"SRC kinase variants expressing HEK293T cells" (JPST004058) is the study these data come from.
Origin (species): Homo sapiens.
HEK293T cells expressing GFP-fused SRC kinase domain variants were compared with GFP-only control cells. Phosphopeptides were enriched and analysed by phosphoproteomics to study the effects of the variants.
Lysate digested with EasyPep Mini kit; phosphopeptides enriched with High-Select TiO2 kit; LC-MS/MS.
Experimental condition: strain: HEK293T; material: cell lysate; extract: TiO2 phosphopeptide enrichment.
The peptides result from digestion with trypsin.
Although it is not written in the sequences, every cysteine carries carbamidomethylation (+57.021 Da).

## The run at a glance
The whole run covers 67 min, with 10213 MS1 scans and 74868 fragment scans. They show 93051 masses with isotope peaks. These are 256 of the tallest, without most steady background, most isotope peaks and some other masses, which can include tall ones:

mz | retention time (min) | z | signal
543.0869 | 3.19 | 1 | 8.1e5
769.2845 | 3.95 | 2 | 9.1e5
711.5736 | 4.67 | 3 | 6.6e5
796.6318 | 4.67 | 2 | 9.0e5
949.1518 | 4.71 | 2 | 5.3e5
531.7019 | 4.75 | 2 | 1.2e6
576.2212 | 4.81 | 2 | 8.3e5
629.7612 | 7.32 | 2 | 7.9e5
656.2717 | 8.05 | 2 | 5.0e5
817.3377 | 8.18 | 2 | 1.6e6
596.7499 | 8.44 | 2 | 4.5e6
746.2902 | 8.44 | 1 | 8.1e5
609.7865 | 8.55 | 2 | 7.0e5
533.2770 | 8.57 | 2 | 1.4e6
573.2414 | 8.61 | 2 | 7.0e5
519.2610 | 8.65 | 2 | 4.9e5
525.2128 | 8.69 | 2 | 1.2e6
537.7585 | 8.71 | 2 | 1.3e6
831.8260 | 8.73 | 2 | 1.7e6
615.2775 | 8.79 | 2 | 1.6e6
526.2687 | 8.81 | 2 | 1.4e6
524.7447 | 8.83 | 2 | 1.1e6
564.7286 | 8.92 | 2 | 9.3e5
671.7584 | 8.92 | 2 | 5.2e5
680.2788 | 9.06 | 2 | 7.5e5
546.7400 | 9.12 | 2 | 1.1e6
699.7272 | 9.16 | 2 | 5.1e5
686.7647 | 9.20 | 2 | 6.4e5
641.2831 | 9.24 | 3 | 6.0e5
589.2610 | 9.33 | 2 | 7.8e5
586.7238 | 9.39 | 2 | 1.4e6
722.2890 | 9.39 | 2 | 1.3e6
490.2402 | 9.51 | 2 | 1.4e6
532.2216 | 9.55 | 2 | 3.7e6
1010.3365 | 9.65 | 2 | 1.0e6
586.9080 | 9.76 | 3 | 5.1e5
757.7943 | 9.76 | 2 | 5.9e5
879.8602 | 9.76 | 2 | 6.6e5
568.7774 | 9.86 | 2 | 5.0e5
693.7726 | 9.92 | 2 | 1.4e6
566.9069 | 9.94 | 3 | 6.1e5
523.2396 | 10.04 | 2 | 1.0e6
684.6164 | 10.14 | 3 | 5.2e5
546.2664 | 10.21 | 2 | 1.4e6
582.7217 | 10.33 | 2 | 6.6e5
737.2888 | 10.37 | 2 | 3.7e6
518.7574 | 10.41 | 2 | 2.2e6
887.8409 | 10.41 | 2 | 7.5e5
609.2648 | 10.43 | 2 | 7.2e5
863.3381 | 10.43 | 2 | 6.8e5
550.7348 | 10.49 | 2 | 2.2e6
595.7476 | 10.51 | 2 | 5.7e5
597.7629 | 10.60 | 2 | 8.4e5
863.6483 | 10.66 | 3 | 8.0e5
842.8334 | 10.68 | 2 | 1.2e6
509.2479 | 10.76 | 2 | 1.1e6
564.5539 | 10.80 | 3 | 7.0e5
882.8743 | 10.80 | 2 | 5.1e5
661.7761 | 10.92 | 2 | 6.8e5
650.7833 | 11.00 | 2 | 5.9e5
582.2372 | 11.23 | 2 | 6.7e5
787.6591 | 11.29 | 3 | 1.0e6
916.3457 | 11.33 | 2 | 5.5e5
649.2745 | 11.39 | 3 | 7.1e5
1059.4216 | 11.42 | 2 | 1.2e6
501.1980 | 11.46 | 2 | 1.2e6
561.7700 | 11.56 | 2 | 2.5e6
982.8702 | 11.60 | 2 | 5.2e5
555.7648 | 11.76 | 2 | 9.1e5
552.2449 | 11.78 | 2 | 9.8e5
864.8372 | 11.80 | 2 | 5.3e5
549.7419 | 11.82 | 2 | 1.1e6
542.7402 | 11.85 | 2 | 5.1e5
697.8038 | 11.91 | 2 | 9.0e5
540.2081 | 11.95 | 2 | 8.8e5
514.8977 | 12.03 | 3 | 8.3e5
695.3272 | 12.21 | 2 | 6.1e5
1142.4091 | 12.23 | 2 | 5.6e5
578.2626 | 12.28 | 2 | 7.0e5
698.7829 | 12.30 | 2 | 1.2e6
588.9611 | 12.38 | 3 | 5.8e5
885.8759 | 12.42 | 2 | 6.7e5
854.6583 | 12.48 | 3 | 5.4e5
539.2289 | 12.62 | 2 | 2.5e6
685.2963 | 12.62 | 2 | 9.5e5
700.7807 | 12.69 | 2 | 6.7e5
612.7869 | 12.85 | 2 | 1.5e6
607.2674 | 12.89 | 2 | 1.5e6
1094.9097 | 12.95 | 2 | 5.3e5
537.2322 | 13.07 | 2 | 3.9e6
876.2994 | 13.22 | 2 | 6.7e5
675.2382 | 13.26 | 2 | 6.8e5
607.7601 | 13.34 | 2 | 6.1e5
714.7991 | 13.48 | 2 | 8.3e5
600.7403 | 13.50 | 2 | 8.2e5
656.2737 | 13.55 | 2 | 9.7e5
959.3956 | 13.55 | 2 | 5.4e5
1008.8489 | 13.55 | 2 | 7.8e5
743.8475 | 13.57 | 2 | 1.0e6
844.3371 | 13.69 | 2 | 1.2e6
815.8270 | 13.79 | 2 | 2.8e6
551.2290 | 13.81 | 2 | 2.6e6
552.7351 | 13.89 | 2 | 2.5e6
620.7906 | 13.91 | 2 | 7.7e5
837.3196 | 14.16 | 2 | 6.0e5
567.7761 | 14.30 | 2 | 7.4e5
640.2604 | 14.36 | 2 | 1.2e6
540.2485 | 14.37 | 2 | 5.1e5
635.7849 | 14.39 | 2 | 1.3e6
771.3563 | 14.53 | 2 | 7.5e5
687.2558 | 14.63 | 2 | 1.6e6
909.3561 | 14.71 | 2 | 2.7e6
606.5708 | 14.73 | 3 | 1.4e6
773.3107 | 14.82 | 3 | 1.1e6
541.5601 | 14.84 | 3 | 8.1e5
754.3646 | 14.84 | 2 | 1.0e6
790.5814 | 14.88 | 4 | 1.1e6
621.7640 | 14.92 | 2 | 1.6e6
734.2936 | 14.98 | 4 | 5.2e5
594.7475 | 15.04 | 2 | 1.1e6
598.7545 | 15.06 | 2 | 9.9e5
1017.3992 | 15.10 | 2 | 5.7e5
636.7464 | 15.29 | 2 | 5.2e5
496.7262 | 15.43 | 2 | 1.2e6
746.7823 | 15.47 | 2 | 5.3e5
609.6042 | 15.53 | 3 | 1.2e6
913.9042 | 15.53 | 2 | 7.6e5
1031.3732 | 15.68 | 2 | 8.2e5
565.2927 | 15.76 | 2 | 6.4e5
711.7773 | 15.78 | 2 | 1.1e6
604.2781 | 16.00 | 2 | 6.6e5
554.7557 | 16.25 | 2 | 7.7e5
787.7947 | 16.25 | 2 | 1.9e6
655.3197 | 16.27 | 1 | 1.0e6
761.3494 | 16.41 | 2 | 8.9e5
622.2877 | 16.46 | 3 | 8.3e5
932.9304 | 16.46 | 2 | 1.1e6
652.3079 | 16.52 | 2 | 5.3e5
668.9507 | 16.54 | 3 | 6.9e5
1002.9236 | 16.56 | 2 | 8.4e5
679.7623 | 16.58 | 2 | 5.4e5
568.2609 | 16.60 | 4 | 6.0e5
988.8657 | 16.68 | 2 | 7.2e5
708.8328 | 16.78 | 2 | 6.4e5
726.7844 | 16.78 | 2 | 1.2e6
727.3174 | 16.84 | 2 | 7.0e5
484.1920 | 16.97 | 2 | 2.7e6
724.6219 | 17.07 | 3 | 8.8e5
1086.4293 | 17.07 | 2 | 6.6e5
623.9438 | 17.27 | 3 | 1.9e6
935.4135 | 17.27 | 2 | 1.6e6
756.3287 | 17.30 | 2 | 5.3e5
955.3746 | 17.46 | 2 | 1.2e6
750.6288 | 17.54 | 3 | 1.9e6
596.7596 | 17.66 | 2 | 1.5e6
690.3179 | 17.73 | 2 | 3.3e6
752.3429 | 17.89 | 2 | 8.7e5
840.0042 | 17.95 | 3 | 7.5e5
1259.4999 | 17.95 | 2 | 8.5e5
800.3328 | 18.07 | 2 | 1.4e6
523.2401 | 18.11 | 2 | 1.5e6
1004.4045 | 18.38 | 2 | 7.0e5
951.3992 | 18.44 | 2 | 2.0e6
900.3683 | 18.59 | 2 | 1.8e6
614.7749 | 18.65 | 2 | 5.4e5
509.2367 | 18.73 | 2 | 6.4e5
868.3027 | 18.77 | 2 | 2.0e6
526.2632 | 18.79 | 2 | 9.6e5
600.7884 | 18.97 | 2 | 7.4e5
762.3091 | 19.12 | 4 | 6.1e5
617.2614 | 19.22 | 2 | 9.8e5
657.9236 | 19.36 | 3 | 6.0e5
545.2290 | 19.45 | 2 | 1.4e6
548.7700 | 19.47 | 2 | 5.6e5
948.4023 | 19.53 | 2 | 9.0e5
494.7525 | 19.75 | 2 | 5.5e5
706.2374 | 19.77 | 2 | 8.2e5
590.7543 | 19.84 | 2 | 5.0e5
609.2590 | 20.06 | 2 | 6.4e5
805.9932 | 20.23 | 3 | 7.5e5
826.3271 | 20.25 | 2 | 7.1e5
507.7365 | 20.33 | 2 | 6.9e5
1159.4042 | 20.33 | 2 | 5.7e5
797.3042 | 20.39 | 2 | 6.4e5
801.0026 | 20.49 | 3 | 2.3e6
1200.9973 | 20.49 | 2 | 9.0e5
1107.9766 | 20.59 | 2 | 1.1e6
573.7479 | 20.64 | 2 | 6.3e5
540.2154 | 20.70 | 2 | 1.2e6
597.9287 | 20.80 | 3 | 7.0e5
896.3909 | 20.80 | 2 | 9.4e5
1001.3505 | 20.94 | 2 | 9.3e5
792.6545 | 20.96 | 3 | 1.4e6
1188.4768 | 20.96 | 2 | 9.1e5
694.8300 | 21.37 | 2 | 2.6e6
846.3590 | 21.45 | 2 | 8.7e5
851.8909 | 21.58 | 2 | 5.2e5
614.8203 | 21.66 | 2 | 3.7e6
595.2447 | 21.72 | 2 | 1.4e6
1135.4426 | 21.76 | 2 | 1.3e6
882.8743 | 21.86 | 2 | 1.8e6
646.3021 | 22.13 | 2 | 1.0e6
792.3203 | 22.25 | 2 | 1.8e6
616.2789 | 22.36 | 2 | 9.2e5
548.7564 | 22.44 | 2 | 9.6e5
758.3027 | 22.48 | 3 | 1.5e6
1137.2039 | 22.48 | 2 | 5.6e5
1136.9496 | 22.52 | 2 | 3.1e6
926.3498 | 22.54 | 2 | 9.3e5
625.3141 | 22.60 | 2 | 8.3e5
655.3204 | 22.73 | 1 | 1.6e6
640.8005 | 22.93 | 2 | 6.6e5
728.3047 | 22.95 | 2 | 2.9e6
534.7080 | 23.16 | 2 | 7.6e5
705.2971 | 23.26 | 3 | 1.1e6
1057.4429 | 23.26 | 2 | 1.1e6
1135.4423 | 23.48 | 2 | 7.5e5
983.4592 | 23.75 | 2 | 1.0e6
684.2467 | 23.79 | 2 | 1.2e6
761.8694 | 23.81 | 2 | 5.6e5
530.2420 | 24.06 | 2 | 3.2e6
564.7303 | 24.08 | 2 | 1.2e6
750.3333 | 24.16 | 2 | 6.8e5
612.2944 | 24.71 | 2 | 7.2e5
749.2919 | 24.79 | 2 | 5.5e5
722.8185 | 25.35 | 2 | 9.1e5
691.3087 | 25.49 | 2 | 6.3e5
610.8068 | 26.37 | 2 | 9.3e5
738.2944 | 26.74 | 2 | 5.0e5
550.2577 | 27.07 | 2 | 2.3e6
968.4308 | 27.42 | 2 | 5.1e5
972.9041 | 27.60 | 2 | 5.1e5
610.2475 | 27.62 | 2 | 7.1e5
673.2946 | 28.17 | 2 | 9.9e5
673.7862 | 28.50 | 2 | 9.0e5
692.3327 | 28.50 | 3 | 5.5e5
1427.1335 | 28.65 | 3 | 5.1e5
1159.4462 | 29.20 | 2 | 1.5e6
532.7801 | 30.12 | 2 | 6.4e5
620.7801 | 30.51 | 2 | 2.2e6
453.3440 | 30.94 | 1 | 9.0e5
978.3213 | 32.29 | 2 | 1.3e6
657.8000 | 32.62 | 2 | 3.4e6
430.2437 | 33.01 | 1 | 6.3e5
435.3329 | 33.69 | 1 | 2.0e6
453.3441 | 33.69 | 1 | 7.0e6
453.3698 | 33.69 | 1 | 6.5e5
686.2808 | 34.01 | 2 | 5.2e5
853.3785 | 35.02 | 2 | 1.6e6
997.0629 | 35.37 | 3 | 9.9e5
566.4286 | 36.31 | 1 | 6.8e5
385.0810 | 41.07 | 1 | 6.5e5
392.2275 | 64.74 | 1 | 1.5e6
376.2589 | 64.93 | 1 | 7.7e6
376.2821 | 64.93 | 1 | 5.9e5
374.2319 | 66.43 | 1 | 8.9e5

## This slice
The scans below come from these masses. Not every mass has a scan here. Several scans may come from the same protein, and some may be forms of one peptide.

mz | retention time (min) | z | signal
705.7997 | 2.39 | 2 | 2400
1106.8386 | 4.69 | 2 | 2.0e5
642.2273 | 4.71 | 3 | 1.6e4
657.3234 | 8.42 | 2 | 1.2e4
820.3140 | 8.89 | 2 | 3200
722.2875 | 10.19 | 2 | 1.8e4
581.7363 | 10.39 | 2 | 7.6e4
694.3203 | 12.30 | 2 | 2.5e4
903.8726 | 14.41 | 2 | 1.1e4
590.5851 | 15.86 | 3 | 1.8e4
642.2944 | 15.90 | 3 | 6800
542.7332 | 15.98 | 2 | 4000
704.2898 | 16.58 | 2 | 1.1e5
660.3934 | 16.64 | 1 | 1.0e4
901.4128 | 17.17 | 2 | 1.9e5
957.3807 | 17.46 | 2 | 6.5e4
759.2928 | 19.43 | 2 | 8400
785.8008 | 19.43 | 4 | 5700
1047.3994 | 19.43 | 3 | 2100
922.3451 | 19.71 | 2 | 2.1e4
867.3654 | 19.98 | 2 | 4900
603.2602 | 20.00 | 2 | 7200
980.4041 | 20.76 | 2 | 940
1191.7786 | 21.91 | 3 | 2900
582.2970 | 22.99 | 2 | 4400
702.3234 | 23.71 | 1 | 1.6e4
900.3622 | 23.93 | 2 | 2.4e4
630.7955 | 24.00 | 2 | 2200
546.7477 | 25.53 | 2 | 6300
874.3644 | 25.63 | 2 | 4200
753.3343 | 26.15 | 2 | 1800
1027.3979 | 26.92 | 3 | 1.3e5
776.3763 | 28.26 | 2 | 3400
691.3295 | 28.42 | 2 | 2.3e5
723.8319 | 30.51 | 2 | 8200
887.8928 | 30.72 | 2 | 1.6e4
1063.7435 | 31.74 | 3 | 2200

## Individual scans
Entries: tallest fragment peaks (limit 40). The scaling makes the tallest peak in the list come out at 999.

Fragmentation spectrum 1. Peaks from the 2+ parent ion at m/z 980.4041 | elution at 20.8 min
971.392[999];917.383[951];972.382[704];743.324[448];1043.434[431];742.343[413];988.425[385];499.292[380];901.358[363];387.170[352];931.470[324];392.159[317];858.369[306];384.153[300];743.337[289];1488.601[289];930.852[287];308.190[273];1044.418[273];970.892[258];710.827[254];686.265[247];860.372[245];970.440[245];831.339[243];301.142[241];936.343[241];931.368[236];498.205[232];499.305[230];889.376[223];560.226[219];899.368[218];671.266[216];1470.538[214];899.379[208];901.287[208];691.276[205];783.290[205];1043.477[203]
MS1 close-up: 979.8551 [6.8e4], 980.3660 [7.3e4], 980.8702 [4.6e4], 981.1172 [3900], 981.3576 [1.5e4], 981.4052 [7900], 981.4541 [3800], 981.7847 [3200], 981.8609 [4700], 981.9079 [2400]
Assignments:
| m/z | ion |
|---|---|
| 499.31 | y4 |
| 972.38 | y7 |
| 1043.43 | y8 |
| 901.36 | y15^2+ |
| 560.23 | b6 |
| 917.38 | b9 |
| 988.43 | b10 |
| 671.27 | b7-H2O |
| 899.38 | b9-H2O |
| 971.39 | p-H2O^2+ |
Rank 1: ASGQESEEVADDY[+79.9663]QPVR
Confidence: probable, 90%

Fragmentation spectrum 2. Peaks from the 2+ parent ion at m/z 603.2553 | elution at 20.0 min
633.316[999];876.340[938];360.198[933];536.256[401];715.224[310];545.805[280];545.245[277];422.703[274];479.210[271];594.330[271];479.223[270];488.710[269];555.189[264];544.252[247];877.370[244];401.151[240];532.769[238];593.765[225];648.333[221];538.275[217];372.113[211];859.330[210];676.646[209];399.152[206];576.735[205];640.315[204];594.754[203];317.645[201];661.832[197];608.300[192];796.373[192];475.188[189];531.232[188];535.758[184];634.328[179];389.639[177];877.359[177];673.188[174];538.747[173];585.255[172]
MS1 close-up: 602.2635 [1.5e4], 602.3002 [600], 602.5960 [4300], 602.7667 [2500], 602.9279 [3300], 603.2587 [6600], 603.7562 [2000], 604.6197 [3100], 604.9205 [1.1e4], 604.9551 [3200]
Assignments:
| m/z | ion |
|---|---|
| 360.20 | y3 |
| 633.32 | y5 |
| 876.34 | y6 |
| 859.33 | y6-NH3 |
| 555.19 | b4-H2O |
| 715.22 | b5-H2O |
Rank 1: ETVY[+79.9663]CIGQR
Confidence: probable, 90%

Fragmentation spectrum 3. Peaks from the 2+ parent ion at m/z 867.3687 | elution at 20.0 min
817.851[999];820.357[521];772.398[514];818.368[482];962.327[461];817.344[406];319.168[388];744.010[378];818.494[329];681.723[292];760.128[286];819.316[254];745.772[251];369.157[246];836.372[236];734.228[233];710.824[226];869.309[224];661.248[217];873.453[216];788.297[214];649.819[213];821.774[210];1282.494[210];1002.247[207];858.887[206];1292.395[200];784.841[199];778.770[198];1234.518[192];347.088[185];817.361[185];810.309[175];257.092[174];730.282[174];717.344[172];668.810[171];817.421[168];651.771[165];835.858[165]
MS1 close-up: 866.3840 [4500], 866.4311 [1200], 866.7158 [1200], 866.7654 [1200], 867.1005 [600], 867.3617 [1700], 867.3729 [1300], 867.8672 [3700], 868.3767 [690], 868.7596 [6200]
Assignments:
| m/z | ion |
|---|---|
| 319.17 | y3 |
| 772.40 | y7 |
| 873.45 | y8 |
| 962.33 | b8 |
| 1282.49 | b11-H2O |
| 818.37 | p-H3PO4^2+ |
Rank 1: TPM[+15.9949]Y[+79.9663]GSQTPLQDGSR
Confidence: unlikely, 35%
Alternatives: TPM[+15.9949]YGS[+79.9663]QTPLQDGSR, unlikely, 15%; T[+79.9663]PM[+15.9949]YGSQTPLQDGSR, unlikely, 10%
The peaks do not settle the modification site.

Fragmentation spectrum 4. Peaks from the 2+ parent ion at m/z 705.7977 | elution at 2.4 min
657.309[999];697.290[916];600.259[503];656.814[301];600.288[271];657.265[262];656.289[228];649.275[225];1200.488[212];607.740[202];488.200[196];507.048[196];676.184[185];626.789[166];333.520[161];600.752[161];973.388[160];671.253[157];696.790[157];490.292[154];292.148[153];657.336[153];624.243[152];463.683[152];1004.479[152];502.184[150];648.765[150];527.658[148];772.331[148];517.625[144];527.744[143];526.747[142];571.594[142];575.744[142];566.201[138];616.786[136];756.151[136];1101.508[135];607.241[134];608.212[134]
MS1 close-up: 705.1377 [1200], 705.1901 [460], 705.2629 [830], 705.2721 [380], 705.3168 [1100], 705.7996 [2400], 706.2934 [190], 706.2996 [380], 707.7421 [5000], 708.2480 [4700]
Assignments:
| m/z | ion |
|---|---|
| 490.29 | y5 |
| 657.31 | y6 |
| 772.33 | y7 |
| 973.39 | y9 |
| 600.26 | y11^2+ |
| 648.77 | y12^2+ |
| 1004.48 | y10-H3PO4 |
| 1101.51 | y11-H3PO4 |
| 624.24 | b12-NH3^2+ |
| 656.81 | p-H3PO4^2+ |
| 696.79 | p-H2O^2+ |
| 697.29 | p-NH3^2+ |
Rank 1: NPPENSDS[+79.9663]GTGKK
Confidence: likely, 75%
Alternatives: NPPENS[+79.9663]DSGTGKK, unlikely, 15%; NPPENSDSGT[+79.9663]GKK, unlikely, 5%
The peaks do not settle the modification site.

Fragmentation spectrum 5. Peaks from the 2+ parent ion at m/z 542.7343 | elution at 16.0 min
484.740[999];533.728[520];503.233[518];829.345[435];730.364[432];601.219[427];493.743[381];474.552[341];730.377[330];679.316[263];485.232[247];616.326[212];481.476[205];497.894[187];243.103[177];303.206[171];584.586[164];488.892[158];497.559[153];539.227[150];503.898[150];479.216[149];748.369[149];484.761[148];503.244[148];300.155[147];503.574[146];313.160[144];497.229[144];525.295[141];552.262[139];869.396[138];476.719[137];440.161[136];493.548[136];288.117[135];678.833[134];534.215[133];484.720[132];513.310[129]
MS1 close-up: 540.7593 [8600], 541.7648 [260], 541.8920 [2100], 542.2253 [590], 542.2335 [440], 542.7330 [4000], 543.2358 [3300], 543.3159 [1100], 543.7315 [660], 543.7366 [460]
Assignments:
| m/z | ion |
|---|---|
| 601.22 | y4 |
| 503.24 | y4-H3PO4 |
| 616.33 | y5-H3PO4 |
| 730.36 | y6-H3PO4 |
| 493.74 | p-H3PO4^2+ |
| 533.73 | p-H2O^2+ |
| 534.22 | p-NH3^2+ |
Rank 1: QQNIS[+79.9663]MQR
Confidence: probable, 90%

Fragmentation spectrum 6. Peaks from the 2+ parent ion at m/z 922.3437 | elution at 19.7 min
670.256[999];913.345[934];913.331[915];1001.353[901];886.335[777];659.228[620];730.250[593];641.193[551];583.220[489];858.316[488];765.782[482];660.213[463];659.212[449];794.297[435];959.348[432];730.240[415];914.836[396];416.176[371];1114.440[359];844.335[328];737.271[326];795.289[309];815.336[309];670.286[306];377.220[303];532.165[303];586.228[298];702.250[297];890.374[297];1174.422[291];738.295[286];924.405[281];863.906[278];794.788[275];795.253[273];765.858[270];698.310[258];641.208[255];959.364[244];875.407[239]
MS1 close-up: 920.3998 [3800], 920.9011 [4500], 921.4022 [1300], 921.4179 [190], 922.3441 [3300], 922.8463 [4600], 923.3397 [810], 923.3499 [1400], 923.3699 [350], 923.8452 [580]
Assignments:
| m/z | ion |
|---|---|
| 583.22 | y4 |
| 670.26 | y5 |
| 886.34 | y7 |
| 1001.35 | y8 |
| 1114.44 | y9 |
| 858.32 | y14^2+ |
| 416.18 | b5 |
| 659.21 | b6 |
| 730.24 | b7 |
| 1174.42 | b11 |
| 641.19 | b6-H2O |
| 702.25 | a7 |
| 913.33 | p-H2O^2+ |
Rank 1: AGEGTY[+79.9663]ALDSESCM[+15.9949]EK
Confidence: confident, 99%

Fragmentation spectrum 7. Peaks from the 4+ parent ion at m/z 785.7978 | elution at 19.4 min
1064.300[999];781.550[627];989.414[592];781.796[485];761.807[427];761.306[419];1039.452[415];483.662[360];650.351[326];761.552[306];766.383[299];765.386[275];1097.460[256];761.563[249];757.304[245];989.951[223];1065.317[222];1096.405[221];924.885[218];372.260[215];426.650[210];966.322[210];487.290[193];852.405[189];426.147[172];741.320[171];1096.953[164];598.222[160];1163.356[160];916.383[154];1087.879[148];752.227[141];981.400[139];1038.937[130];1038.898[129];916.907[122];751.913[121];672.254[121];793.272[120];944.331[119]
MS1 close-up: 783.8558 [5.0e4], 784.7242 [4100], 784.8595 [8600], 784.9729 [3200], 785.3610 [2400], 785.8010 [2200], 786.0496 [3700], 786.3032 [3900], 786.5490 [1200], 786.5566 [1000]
Assignments:
| m/z | ion |
|---|---|
| 372.26 | y3 |
| 487.29 | y4 |
| 650.35 | y5 |
| 765.39 | y6 |
| 852.41 | y7 |
| 741.32 | y13^2+ |
| 924.89 | y16^2+ |
| 989.41 | y17^2+ |
| 1038.94 | y18^2+ |
| 1064.30 | b9 |
| 1163.36 | b10 |
| 944.33 | b16^2+ |
| 916.38 | y16-NH3^2+ |
| 426.15 | b8-H3PO4^2+ |
| 966.32 | b9-H3PO4 |
| 483.66 | b9-H3PO4^2+ |
| 761.31 | p-H3PO4^4+ |
| 781.55 | p-NH3^4+ |
| 761.55 | p-H3PO4^4+ 13C |
| 761.56 | p-H3PO4^4+ 13C |
| 761.81 | p-H3PO4^4+ 13C2 |
| 781.80 | p-NH3^4+ 13C |
Rank 1: HNQGDS[+79.9663]DDDVEETHPMDGNDSDYDPKK
Confidence: probable, 90%

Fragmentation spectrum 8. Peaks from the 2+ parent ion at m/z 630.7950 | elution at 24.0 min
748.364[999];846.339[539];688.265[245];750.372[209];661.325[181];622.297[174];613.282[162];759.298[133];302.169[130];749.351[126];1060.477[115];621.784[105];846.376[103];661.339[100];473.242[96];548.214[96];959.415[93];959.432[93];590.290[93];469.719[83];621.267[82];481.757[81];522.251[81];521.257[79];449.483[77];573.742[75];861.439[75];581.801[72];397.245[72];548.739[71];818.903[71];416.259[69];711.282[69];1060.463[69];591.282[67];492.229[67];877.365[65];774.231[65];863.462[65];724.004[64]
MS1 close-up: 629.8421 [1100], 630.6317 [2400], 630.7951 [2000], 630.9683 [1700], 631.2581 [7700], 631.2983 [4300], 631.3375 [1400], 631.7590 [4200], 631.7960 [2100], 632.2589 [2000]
Assignments:
| m/z | ion |
|---|---|
| 688.27 | y6 |
| 759.30 | y7 |
| 846.34 | y8 |
| 959.42 | y9 |
| 1060.46 | y10 |
| 302.17 | b3 |
| 590.29 | y6-H3PO4 |
| 661.33 | y7-H3PO4 |
| 748.36 | y8-H3PO4 |
| 861.44 | y9-H3PO4 |
| 397.25 | b4-H2O |
| 581.80 | p-H3PO4^2+ |
| 621.78 | p-H2O^2+ |
Rank 1: SLTISAS[+79.9663]GSTTR
Confidence: possible, 50%
Alternatives: SLTISASGS[+79.9663]TTR, unlikely, 25%; SLTISASGST[+79.9663]TR, unlikely, 10%; SLTISASGSTT[+79.9663]R, unlikely, 10%
The peaks do not settle the modification site.

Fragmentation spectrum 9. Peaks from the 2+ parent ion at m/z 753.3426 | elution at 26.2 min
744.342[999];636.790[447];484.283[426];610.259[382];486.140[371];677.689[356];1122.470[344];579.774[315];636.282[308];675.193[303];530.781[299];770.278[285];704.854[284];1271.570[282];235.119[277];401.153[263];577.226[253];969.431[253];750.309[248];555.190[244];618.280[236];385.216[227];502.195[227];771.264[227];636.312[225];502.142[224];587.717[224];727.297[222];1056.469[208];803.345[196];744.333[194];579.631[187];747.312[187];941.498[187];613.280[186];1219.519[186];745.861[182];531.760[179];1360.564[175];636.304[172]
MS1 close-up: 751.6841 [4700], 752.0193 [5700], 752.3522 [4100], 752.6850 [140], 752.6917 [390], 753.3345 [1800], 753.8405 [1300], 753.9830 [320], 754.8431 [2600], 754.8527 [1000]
Assignments:
| m/z | ion |
|---|---|
| 385.22 | y3 |
| 484.28 | y4 |
| 969.43 | y7 |
| 1056.47 | y8 |
| 1271.57 | y10 |
| 636.28 | y10^2+ |
| 744.33 | p-H2O^2+ |
Rank 1: SFSQSY[+79.9663]ELVTHK
Confidence: probable, 90%

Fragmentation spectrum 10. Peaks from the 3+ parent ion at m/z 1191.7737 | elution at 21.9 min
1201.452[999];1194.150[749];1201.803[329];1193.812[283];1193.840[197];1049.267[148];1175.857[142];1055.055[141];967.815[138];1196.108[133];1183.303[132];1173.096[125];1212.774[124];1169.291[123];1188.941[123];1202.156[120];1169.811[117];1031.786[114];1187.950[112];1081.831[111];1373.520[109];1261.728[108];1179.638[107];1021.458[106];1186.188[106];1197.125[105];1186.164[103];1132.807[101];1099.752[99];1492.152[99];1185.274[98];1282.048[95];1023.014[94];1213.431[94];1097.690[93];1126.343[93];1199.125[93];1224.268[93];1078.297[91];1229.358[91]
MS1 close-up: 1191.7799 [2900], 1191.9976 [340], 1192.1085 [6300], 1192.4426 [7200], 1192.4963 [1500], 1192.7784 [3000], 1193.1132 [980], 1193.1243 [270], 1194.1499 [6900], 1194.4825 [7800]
Assignments: -
Rank 1: EGGGDSSASS[+79.9663]PTEEEQEQGEIGACSDEGT[+79.9663]AQEGK
Confidence: unlikely, 15%
Alternatives: EGGGDSSASS[+79.9663]PTEEEQEQGEIGACS[+79.9663]DEGTAQEGK, unlikely, 10%; EGGGDSS[+79.9663]ASSPTEEEQEQGEIGACSDEGT[+79.9663]AQEGK, unlikely, 5%; EGGGDS[+79.9663]SASSPTEEEQEQGEIGACSDEGT[+79.9663]AQEGK, unlikely, 5%
The peaks do not settle the modification site.

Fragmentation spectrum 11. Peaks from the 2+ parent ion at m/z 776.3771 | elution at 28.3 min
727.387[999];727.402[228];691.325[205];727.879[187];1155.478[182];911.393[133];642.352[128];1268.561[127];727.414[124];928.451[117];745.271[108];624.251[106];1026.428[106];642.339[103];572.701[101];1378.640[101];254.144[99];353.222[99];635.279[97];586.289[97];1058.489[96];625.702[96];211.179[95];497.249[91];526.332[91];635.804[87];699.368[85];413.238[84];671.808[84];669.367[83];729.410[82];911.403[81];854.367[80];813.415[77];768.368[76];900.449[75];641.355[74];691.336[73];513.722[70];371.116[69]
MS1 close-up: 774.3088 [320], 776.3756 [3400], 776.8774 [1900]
Assignments:
| m/z | ion |
|---|---|
| 854.37 | y7 |
| 911.39 | y8 |
| 1026.43 | y9 |
| 513.72 | y9^2+ |
| 1155.48 | y10 |
| 1268.56 | y11 |
| 691.33 | y12^2+ |
| 526.33 | b5 |
| 641.36 | b6 |
| 669.37 | y6-H3PO4 |
| 813.42 | y8-H3PO4 |
| 928.45 | y9-H3PO4 |
| 642.34 | y12-H3PO4^2+ |
| 727.39 | p-H3PO4^2+ |
Rank 1: GILLEDGSES[+79.9663]PAKR
Confidence: probable, 90%
Alternatives: GILLEDGS[+79.9663]ESPAKR, unlikely, 5%
The peaks do not settle the modification site.

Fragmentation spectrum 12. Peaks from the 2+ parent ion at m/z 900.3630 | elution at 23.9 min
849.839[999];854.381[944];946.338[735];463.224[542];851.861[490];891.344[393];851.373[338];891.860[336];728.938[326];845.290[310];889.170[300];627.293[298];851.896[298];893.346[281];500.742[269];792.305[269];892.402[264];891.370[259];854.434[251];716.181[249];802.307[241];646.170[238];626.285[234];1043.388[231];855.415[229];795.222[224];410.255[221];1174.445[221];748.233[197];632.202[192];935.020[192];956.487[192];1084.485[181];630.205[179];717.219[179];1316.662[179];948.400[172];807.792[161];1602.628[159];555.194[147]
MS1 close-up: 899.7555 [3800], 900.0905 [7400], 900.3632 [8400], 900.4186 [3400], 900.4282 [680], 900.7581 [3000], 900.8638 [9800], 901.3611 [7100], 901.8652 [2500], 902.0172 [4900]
Assignments:
| m/z | ion |
|---|---|
| 463.22 | y5 |
| 626.29 | y6 |
| 854.38 | y8 |
| 849.84 | y15^2+ |
| 630.21 | b5 |
| 717.22 | b6 |
| 845.29 | b7 |
| 946.34 | b8 |
| 1043.39 | b9 |
| 1174.45 | b10 |
| 792.31 | y14-H2O^2+ |
| 851.37 | p-H3PO4^2+ |
| 891.34 | p-H2O^2+ |
| 891.86 | p-NH3^2+ |
Rank 1: TPMY[+79.9663]GSQTPMYGSGSR
Confidence: probable, 90%
Alternatives: TPMYGS[+79.9663]QTPMYGSGSR, unlikely, 5%
The peaks do not settle the modification site.

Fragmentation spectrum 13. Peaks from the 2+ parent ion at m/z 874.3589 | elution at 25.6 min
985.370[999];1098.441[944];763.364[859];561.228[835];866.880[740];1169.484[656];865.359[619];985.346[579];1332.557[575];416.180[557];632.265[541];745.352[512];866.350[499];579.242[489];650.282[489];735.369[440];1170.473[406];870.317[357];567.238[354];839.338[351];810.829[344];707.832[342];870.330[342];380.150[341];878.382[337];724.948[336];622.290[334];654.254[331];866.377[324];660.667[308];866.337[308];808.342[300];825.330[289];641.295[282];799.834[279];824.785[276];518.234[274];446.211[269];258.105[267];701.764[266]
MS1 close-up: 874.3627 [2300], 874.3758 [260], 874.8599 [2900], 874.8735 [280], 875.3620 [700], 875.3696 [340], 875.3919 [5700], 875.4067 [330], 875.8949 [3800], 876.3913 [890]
Assignments:
| m/z | ion |
|---|---|
| 654.25 | y5 |
| 870.33 | y7 |
| 985.37 | y8 |
| 1098.44 | y9 |
| 1169.48 | y10 |
| 1332.56 | y11 |
| 258.11 | b3 |
| 416.18 | b5 |
| 579.24 | b6 |
| 650.28 | b7 |
| 763.36 | b8 |
| 878.38 | b9 |
| 561.23 | b6-H2O |
| 632.27 | b7-H2O |
| 745.35 | b8-H2O |
| 735.37 | a8 |
| 865.36 | p-H2O^2+ |
Rank 1: AGEGTYALDSESCMEK
Confidence: probable, 90%

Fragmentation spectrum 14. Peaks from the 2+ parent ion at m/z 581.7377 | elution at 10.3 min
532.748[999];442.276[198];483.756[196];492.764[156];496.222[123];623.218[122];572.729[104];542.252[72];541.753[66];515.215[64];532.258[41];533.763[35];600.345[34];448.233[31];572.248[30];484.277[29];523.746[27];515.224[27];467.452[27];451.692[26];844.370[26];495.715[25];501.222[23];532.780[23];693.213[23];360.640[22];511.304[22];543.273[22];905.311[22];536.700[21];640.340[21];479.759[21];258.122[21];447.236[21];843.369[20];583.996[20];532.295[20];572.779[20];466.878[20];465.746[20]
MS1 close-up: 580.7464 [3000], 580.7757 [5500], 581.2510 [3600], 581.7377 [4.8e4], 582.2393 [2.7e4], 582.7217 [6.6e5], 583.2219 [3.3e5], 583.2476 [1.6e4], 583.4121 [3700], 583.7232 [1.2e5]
Assignments:
| m/z | ion |
|---|---|
| 442.28 | y4 |
| 905.31 | y7 |
| 511.30 | y5-H3PO4 |
| 640.34 | y6-H3PO4 |
| 623.22 | b5-H3PO4 |
| 360.64 | b6-H3PO4^2+ |
| 532.75 | p-H3PO4^2+ |
| 572.73 | p-H2O^2+ |
Rank 1: TRS[+79.9663]ES[+79.9663]PAVR
Confidence: likely, 80%
Alternatives: T[+79.9663]RSES[+79.9663]PAVR, unlikely, 20%
The peaks do not settle the modification site.

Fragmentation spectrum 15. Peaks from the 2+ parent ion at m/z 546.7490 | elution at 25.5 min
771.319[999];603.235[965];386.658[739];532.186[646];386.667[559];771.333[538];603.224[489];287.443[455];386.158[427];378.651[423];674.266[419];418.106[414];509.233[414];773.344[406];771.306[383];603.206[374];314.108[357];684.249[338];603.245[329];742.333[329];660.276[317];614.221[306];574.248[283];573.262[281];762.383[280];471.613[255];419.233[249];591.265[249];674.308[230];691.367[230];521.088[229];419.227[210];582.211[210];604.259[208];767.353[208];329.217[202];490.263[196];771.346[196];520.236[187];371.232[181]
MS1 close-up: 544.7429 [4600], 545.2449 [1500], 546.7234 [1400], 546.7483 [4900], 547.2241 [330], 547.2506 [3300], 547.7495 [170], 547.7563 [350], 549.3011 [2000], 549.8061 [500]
Assignments:
| m/z | ion |
|---|---|
| 532.19 | y3 |
| 603.22 | y4 |
| 674.27 | y5 |
| 771.32 | y6 |
| 386.16 | y6^2+ |
| 419.23 | b4 |
| 490.26 | b5 |
Rank 1: [-17.0265]-QPIPAAY[+79.9663]NR
Confidence: confident, 99%

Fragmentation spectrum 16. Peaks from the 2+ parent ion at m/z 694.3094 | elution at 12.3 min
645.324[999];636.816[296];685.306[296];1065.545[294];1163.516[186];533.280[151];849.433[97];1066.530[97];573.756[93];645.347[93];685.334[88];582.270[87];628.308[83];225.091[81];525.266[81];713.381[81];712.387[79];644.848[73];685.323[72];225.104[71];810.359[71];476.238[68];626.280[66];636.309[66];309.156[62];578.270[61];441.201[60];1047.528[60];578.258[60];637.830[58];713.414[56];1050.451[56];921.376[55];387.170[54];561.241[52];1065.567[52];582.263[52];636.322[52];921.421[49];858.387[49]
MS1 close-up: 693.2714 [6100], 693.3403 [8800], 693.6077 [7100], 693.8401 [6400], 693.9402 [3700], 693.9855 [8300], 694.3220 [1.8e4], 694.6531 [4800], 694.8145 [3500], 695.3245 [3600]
Assignments:
| m/z | ion |
|---|---|
| 810.36 | y7 |
| 1163.52 | y10 |
| 582.26 | y10^2+ |
| 578.27 | b5 |
| 712.39 | y7-H3PO4 |
| 921.38 | y8-NH3 |
| 1065.55 | y10-H3PO4 |
| 533.28 | y10-H3PO4^2+ |
| 573.76 | y10-NH3^2+ |
| 561.24 | b5-NH3 |
| 858.39 | b8-H2O |
| 645.32 | p-H3PO4^2+ |
| 685.31 | p-H2O^2+ |
Rank 1: HSPQQPSNGS[+79.9663]LR
Confidence: unlikely, 30%
Alternatives: HSPQQPS[+79.9663]NGSLR, unlikely, 25%
The peaks do not settle the modification site.

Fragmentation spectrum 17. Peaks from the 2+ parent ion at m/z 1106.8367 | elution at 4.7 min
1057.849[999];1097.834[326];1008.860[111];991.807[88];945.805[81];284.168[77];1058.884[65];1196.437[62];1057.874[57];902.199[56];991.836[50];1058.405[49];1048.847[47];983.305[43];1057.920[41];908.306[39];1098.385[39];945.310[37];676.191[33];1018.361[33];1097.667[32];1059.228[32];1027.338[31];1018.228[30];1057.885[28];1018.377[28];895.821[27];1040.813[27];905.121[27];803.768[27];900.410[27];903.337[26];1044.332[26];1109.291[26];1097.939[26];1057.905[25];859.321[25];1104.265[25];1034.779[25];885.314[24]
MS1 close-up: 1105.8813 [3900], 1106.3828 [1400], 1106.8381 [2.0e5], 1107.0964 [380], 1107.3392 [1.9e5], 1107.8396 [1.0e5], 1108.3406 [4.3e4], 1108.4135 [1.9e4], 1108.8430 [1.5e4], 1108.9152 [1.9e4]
Assignments:
| m/z | ion |
|---|---|
| 284.17 | y2 |
| 900.41 | y7 |
| 1196.44 | y9 |
| 908.31 | y14^2+ |
| 991.81 | y15^2+ |
| 902.20 | b7 |
| 859.32 | y14-H3PO4^2+ |
| 983.31 | y15-NH3^2+ |
| 1040.81 | y16-NH3^2+ |
| 1057.85 | p-H3PO4^2+ |
| 1097.83 | p-H2O^2+ |
Rank 1: DDS[+79.9663]HS[+79.9663]AEDS[+79.9663]EDEKEDHK
Confidence: likely, 65%

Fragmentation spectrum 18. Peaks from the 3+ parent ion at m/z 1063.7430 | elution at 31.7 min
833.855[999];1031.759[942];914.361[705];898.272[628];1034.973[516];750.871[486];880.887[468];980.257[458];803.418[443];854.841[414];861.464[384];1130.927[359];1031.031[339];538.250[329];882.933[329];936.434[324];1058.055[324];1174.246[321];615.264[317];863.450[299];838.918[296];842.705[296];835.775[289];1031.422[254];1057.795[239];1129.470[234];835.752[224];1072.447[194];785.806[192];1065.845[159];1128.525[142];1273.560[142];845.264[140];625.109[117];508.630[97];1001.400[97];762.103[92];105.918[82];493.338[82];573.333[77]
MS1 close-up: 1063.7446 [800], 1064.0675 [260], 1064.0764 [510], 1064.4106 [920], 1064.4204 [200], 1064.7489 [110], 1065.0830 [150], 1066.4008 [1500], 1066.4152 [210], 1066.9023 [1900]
Assignments:
| m/z | ion |
|---|---|
| 914.36 | y7 |
| 1072.45 | y9 |
| 1129.47 | y10 |
| 833.86 | y15^2+ |
| 615.26 | b6-H3PO4 |
| 1058.06 | p-NH3^3+ |
| 538.25 | internal-PPDDI |
Rank 1: S[+79.9663]IDTESQGSSHFS[+79.9663]PPDDIGSAESNCNYK
Confidence: unlikely, 25%
Alternatives: S[+79.9663]IDTESQGS[+79.9663]SHFSPPDDIGSAESNCNYK, unlikely, 5%; S[+79.9663]IDTESQGSS[+79.9663]HFSPPDDIGSAESNCNYK, unlikely, 5%; SIDTES[+79.9663]QGSSHFS[+79.9663]PPDDIGSAESNCNYK, unlikely, 5%
The peaks do not settle the modification site.

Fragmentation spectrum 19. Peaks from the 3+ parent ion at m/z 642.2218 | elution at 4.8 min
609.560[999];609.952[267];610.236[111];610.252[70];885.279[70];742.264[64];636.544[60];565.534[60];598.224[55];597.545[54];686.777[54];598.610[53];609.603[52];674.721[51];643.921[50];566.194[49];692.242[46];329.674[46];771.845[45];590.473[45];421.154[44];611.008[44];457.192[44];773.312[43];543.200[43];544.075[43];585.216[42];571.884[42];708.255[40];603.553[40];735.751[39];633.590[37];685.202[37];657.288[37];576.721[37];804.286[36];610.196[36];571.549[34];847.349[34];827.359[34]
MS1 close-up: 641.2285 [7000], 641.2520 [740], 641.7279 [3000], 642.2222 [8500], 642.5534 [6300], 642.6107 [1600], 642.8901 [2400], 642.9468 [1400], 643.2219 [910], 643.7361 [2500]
Assignments:
| m/z | ion |
|---|---|
| 657.29 | y5 |
| 692.24 | y11^2+ |
| 735.75 | y12^2+ |
| 804.29 | y13^2+ |
| 565.53 | y14^3+ |
| 742.26 | b7 |
| 885.28 | b15^2+ |
| 543.20 | y9-H3PO4^2+ |
| 609.56 | p-H3PO4^3+ |
| 636.54 | p-NH3^3+ |
Rank 1: DDSHSAEDS[+79.9663]EDEKEDH
Confidence: possible, 60%

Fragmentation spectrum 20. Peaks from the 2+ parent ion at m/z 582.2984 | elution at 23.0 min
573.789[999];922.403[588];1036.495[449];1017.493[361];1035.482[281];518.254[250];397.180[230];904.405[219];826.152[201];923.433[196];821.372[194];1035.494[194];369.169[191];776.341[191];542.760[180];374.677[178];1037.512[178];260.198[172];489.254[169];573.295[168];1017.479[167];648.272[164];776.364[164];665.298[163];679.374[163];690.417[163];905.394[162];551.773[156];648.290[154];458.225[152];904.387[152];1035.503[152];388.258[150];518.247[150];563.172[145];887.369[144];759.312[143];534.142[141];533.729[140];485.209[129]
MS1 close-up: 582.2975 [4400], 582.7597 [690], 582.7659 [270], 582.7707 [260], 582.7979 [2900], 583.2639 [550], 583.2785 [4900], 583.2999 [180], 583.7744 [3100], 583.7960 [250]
Assignments:
| m/z | ion |
|---|---|
| 260.20 | y2 |
| 388.26 | y3 |
| 679.37 | y5 |
| 922.40 | y6 |
| 1035.49 | y7 |
| 518.25 | y7^2+ |
| 485.21 | b3 |
| 648.27 | b4 |
| 776.34 | b5 |
| 904.41 | b6 |
| 1017.48 | b7 |
| 905.39 | y6-NH3 |
| 759.31 | b5-NH3 |
| 887.37 | b6-NH3 |
| 573.30 | p-H2O^2+ |
| 573.79 | p-NH3^2+ |
Rank 1: KLY[+79.9663]YQQLK
Confidence: confident, 99%

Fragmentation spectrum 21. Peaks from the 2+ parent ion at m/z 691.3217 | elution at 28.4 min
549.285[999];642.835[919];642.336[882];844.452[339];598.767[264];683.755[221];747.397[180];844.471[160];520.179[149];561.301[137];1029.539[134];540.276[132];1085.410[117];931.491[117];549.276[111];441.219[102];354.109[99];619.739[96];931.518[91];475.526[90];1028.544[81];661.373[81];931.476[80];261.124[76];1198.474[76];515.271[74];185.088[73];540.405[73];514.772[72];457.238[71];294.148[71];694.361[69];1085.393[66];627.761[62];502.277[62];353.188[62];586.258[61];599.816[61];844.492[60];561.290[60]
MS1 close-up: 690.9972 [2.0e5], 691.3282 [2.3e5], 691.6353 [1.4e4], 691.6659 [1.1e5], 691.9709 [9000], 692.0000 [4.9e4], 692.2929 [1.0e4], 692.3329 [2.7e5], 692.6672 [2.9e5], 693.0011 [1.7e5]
Assignments:
| m/z | ion |
|---|---|
| 561.30 | y5 |
| 747.40 | y7 |
| 844.45 | y8 |
| 931.49 | y9 |
| 1028.54 | y10 |
| 514.77 | y10^2+ |
| 354.11 | b3 |
| 457.24 | y9-H2O^2+ |
| 549.29 | y11-H3PO4^2+ |
| 353.19 | b4-H3PO4 |
| 520.18 | b5-H2O |
| 642.34 | p-H3PO4^2+ |
| 515.27 | y10^2+ 13C |
| 642.84 | p-H3PO4^2+ 13C |
Rank 1: SVS[+79.9663]PSPSVLSEGR
Confidence: probable, 95%

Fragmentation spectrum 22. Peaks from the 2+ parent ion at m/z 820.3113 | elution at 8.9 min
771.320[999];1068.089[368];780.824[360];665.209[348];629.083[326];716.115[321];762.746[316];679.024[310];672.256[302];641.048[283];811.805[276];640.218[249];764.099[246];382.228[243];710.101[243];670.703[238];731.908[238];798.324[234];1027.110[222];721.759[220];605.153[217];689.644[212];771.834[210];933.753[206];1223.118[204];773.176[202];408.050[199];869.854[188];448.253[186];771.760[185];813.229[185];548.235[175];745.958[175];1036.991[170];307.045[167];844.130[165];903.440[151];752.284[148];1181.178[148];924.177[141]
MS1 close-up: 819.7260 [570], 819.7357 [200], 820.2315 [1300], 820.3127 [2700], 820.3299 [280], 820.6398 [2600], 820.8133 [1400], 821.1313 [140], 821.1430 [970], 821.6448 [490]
Assignments:
| m/z | ion |
|---|---|
| 448.25 | y4 |
| 640.22 | b6 |
| 771.32 | p-H3PO4^2+ |
| 811.81 | p-NH3^2+ |
Rank 1: RGSGS[+79.9663]DQES[+79.9663]QSVSR
Confidence: unlikely, 25%
Alternatives: RGS[+79.9663]GSDQES[+79.9663]QSVSR, unlikely, 10%; RGSGS[+79.9663]DQESQS[+79.9663]VSR, unlikely, 5%; RGSGS[+79.9663]DQESQSVS[+79.9663]R, unlikely, 5%
The peaks do not settle the modification site.

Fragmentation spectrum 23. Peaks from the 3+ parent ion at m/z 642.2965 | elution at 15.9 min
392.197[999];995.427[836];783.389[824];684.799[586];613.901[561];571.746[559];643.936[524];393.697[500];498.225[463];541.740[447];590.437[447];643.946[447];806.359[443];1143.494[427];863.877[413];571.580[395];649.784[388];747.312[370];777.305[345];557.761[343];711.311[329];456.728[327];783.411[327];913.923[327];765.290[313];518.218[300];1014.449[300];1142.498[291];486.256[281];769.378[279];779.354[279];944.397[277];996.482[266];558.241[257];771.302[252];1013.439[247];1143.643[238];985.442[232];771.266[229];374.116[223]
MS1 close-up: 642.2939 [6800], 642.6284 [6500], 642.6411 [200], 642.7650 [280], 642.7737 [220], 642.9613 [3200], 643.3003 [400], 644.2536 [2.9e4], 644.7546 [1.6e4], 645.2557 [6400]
Assignments:
| m/z | ion |
|---|---|
| 783.39 | y7 |
| 392.20 | y7^2+ |
| 456.73 | y8^2+ |
| 863.88 | y15^2+ |
| 769.38 | b7 |
| 1013.44 | b9 |
| 1142.50 | b10 |
| 571.75 | b10^2+ |
| 684.80 | b12^2+ |
| 995.43 | b9-H2O |
| 498.23 | b9-H2O^2+ |
| 985.44 | a9 |
| 1014.45 | b9 13C |
Rank 1: TPSPKEEDEEPESPPEK
Confidence: probable, 90%

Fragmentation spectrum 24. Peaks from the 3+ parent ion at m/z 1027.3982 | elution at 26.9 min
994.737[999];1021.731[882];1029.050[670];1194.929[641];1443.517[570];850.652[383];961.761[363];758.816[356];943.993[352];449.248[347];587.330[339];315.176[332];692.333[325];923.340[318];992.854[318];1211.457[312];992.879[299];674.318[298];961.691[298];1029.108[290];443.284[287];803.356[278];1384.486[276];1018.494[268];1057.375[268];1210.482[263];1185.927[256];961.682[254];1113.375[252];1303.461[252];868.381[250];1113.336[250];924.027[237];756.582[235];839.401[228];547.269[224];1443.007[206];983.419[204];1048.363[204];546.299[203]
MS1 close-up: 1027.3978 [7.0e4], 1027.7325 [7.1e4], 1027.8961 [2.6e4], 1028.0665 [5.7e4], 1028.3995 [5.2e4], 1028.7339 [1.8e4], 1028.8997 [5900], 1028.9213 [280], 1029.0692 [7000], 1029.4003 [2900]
Assignments:
| m/z | ion |
|---|---|
| 992.85 | y17^2+ |
| 1057.38 | y18^2+ |
| 692.33 | b6 |
| 839.40 | b7 |
| 1048.36 | y18-H2O^2+ |
| 1185.93 | y20-H2O^2+ |
| 674.32 | b6-H2O |
| 994.74 | p-H3PO4^3+ |
| 1021.73 | p-NH3^3+ |
Rank 1: VVDYSQFQESDDADEDY[+79.9663]GRDS[+79.9663]GPPTK
Confidence: unlikely, 25%
Alternatives: VVDYSQFQESDDADEDY[+79.9663]GRDSGPPT[+79.9663]K, unlikely, 10%; VVDYSQFQES[+79.9663]DDADEDY[+79.9663]GRDSGPPTK, unlikely, 10%; VVDYSQFQES[+79.9663]DDADEDYGRDS[+79.9663]GPPTK, unlikely, 5%
The peaks do not settle the modification site.

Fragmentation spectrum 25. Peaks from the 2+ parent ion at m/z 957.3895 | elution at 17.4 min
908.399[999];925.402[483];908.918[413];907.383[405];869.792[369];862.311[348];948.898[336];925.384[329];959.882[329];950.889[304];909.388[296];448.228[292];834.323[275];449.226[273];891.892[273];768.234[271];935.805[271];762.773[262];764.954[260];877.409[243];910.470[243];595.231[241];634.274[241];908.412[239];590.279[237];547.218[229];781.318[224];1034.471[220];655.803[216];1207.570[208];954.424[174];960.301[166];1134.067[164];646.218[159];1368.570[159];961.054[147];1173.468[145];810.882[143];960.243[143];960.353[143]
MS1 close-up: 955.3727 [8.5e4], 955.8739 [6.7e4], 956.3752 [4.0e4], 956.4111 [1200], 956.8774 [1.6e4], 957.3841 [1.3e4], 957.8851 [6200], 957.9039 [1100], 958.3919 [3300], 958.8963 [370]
Assignments:
| m/z | ion |
|---|---|
| 634.27 | y5 |
| 781.32 | y6 |
| 1368.57 | y12 |
| 862.31 | b8 |
| 1034.47 | y9-H2O |
| 448.23 | b5-H3PO4 |
| 908.40 | p-H3PO4^2+ |
| 925.38 | p-CH4SO^2+ |
Rank 1: AHLGS[+79.9663]SDNVATM[+15.9949]SNEER
Confidence: probable, 85%

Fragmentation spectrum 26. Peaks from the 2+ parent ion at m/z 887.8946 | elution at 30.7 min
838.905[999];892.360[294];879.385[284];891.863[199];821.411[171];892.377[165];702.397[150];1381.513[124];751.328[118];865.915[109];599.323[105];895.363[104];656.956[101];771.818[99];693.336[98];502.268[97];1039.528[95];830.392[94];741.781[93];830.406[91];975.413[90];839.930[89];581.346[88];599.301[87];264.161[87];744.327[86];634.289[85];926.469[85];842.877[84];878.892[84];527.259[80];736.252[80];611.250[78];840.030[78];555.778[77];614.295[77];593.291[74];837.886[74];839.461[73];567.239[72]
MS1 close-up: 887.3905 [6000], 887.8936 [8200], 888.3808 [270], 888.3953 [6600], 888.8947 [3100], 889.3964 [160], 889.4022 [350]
Assignments:
| m/z | ion |
|---|---|
| 502.27 | y4 |
| 702.40 | y6 |
| 839.46 | y7 |
| 1039.53 | y9 |
| 555.78 | y10^2+ |
| 599.30 | y11^2+ |
| 736.25 | b7 |
| 567.24 | b6-H3PO4 |
| 975.41 | b10-H3PO4 |
| 838.91 | p-H3PO4^2+ |
| 878.89 | p-H2O^2+ |
| 879.39 | p-NH3^2+ |
Rank 1: [-17.0265]-QLS[+79.9663]ADSAEAHSLNVNR
Confidence: likely, 70%
Alternatives: [-17.0265]-QLSADS[+79.9663]AEAHSLNVNR, unlikely, 20%
The peaks do not settle the modification site.

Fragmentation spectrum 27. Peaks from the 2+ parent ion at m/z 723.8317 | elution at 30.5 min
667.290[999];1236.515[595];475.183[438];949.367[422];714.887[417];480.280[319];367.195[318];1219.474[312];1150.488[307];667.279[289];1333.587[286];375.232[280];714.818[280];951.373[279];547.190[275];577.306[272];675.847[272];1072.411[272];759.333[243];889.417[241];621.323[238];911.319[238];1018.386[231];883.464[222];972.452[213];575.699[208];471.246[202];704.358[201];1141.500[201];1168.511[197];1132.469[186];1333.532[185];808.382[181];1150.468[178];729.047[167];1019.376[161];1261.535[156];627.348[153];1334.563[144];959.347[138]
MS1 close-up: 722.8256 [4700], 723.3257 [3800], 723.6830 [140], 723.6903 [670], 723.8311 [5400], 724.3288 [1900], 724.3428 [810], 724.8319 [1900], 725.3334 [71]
Assignments:
| m/z | ion |
|---|---|
| 375.23 | y3 |
| 949.37 | y7 |
| 475.18 | y7^2+ |
| 1236.52 | y10 |
| 1333.59 | y11 |
| 667.29 | y11^2+ |
| 1072.41 | b9 |
| 1132.47 | y9-NH3 |
| 1219.47 | y10-NH3 |
| 367.20 | b4-H2O |
| 480.28 | b5-H2O |
| 714.82 | p-H2O^2+ |
Rank 1: LPSSIEY[+79.9663]SDLSR
Confidence: probable, 85%

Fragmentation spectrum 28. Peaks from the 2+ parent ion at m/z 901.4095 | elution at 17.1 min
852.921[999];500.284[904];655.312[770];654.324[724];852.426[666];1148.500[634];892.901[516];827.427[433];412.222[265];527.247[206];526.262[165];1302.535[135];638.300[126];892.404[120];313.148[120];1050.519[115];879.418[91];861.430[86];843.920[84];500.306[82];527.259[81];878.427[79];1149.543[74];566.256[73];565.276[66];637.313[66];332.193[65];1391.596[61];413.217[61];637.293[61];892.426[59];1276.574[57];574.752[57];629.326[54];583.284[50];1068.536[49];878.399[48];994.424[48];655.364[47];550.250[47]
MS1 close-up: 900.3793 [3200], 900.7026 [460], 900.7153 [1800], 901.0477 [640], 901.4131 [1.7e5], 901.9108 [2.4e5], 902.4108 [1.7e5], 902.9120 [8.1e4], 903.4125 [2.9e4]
Assignments: -
Rank 1: unidentified

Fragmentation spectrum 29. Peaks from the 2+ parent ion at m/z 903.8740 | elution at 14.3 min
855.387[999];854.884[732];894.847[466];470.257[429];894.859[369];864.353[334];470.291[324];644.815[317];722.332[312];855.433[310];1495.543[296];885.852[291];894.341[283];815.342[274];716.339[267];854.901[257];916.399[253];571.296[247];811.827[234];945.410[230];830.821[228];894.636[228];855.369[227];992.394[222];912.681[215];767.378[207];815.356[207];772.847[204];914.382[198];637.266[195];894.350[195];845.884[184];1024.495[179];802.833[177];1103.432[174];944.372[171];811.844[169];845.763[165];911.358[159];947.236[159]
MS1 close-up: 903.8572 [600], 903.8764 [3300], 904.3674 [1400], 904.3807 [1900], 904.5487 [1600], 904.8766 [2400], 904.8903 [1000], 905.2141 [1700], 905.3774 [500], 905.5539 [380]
Assignments:
| m/z | ion |
|---|---|
| 470.26 | y4 |
| 637.27 | y5 |
| 992.39 | y8 |
| 811.83 | y13^2+ |
| 815.34 | b7 |
| 944.37 | b8 |
| 830.82 | b14^2+ |
| 1103.43 | y9-H2O |
| 802.83 | y13-H2O^2+ |
| 854.88 | p-H3PO4^2+ |
| 894.86 | p-H2O^2+ |
| 855.39 | p-H3PO4^2+ 13C |
Rank 1: SPKEEDEEPES[+79.9663]PPEK
Confidence: possible, 45%

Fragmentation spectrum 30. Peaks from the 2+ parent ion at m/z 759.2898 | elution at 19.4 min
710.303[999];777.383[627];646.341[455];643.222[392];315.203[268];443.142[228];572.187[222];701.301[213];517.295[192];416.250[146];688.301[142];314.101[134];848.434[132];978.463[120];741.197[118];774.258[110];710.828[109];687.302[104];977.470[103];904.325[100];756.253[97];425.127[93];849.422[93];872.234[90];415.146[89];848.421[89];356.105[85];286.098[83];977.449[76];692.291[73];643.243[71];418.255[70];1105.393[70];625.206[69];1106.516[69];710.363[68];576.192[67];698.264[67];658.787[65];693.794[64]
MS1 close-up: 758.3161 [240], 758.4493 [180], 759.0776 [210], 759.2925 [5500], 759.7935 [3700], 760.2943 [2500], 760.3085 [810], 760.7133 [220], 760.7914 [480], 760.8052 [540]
Assignments:
| m/z | ion |
|---|---|
| 646.34 | y6 |
| 977.45 | y9 |
| 872.23 | b7 |
| 314.10 | b3-H3PO4 |
| 443.14 | b4-H3PO4 |
| 710.30 | p-H3PO4^2+ |
Rank 1: S[+79.9663]DEETDDGVDDLK
Confidence: possible, 45%

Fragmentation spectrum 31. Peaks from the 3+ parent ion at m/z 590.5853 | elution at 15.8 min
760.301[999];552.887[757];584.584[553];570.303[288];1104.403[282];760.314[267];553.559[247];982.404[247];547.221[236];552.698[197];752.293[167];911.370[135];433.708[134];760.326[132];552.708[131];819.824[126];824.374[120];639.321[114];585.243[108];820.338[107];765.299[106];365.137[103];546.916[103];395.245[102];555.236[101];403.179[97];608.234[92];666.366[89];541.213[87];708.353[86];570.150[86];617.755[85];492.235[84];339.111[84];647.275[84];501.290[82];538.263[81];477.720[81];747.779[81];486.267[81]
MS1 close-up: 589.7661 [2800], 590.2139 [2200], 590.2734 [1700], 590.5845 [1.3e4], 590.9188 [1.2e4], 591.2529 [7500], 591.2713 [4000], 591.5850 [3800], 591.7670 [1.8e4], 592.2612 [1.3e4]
Assignments: -
Rank 1: no confident match

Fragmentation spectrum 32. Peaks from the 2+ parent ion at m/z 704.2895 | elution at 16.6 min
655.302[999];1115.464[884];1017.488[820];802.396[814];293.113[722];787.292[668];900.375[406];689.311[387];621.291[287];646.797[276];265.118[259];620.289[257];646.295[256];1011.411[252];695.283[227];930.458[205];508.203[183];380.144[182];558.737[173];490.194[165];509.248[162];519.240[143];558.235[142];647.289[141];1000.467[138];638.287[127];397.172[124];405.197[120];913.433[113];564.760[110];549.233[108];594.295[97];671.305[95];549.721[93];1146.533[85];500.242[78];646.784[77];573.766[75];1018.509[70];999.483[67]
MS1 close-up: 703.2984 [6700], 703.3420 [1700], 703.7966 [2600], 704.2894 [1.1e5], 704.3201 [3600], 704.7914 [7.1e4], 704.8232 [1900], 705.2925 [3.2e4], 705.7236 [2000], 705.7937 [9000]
Assignments:
| m/z | ion |
|---|---|
| 405.20 | y3 |
| 519.24 | y4 |
| 620.29 | y5 |
| 787.29 | y6 |
| 900.38 | y7 |
| 1115.46 | y9 |
| 558.24 | y9^2+ |
| 293.11 | b2 |
| 380.14 | b3 |
| 508.20 | b4 |
| 621.29 | b5 |
| 689.31 | y6-H3PO4 |
| 802.40 | y7-H3PO4 |
| 930.46 | y8-H3PO4 |
| 1011.41 | y8-NH3 |
| 1017.49 | y9-H3PO4 |
| 509.25 | y9-H3PO4^2+ |
| 549.23 | y9-H2O^2+ |
| 549.72 | y9-NH3^2+ |
| 1146.53 | y10-H3PO4 |
| 573.77 | y10-H3PO4^2+ |
| 490.19 | b4-H2O |
| 265.12 | a2 |
| 655.30 | p-H3PO4^2+ |
| 695.28 | p-H2O^2+ |
| 558.74 | y9^2+ 13C |
Rank 1: YESQLS[+79.9663]TNEEK
Confidence: probable, 90%
Alternatives: YESQLST[+79.9663]NEEK, unlikely, 10%
The peaks do not settle the modification site.

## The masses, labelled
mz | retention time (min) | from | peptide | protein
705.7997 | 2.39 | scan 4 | NPPENSDS[+79.9663]GTGKK (site uncertain) | EIF5
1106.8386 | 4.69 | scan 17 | DDS[+79.9663]HS[+79.9663]AEDS[+79.9663]EDEKEDHK (uncertain) | NUCKS1, if the peptide is right
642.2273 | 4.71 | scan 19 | DDSHSAEDS[+79.9663]EDEKEDH (uncertain) | NUCKS1, if the peptide is right
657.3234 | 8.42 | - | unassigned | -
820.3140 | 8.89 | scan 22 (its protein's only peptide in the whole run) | RGSGS[+79.9663]DQES[+79.9663]QSVSR (only a guess) | ZNF536, if the peptide is right (rests on one peptide)
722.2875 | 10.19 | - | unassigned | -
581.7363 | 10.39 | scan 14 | TRS[+79.9663]ES[+79.9663]PAVR (site uncertain) | DNMT3B
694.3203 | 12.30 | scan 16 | HSPQQPSNGS[+79.9663]LR (only a guess) | TJP1, if the peptide is right
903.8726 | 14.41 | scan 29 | SPKEEDEEPES[+79.9663]PPEK (only a guess) | NUCKS1, if the peptide is right
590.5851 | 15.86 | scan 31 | unassigned | -
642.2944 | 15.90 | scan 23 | TPSPKEEDEEPESPPEK | NUCKS1
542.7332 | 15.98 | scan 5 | QQNIS[+79.9663]MQR | PCM1
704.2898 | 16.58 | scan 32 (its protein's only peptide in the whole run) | YESQLS[+79.9663]TNEEK (site uncertain) | SLC39A6 (rests on one peptide)
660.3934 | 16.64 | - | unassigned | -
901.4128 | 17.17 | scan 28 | unassigned | -
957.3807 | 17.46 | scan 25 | AHLGS[+79.9663]SDNVATM[+15.9949]SNEER | FAM169A
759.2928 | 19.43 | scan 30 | S[+79.9663]DEETDDGVDDLK (only a guess) | DMXL1, if the peptide is right
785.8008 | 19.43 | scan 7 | HNQGDS[+79.9663]DDDVEETHPMDGNDSDYDPKK | RCOR3
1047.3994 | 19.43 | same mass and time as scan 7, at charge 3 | HNQGDS[+79.9663]DDDVEETHPMDGNDSDYDPKK | RCOR3
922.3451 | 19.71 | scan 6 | AGEGTY[+79.9663]ALDSESCM[+15.9949]EK | PES1
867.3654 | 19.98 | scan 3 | TPM[+15.9949]Y[+79.9663]GSQTPLQDGSR (only a guess) | SUPT5H, if the peptide is right
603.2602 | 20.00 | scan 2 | ETVY[+79.9663]CIGQR | NCK1
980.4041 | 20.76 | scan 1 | ASGQESEEVADDY[+79.9663]QPVR | RNF168
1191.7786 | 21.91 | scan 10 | EGGGDSSASS[+79.9663]PTEEEQEQGEIGACSDEGT[+79.9663]AQEGK (only a guess) | MARCKSL1, if the peptide is right
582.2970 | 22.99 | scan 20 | KLY[+79.9663]YQQLK | USP7
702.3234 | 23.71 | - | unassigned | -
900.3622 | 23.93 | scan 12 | TPMY[+79.9663]GSQTPMYGSGSR (site uncertain) | SUPT5H
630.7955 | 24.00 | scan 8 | SLTISAS[+79.9663]GSTTR (site uncertain) | DMXL1
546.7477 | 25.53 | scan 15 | [-17.0265]-QPIPAAY[+79.9663]NR | CDC73
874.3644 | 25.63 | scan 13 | AGEGTYALDSESCMEK | PES1
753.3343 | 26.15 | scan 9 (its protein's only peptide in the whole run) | SFSQSY[+79.9663]ELVTHK | ZNF544 (rests on one peptide)
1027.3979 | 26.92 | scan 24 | VVDYSQFQESDDADEDY[+79.9663]GRDS[+79.9663]GPPTK (only a guess) | NUCKS1, if the peptide is right
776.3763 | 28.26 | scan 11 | GILLEDGSES[+79.9663]PAKR (site uncertain) | RBL2
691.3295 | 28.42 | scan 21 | SVS[+79.9663]PSPSVLSEGR | CADPS2
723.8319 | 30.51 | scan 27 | LPSSIEY[+79.9663]SDLSR | UBE3C
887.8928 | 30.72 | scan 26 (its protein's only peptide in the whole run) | [-17.0265]-QLS[+79.9663]ADSAEAHSLNVNR (site uncertain) | SIK3 (rests on one peptide)
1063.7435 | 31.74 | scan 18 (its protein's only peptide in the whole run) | S[+79.9663]IDTESQGSSHFS[+79.9663]PPDDIGSAESNCNYK (only a guess) | MFAP3, if the peptide is right (rests on one peptide)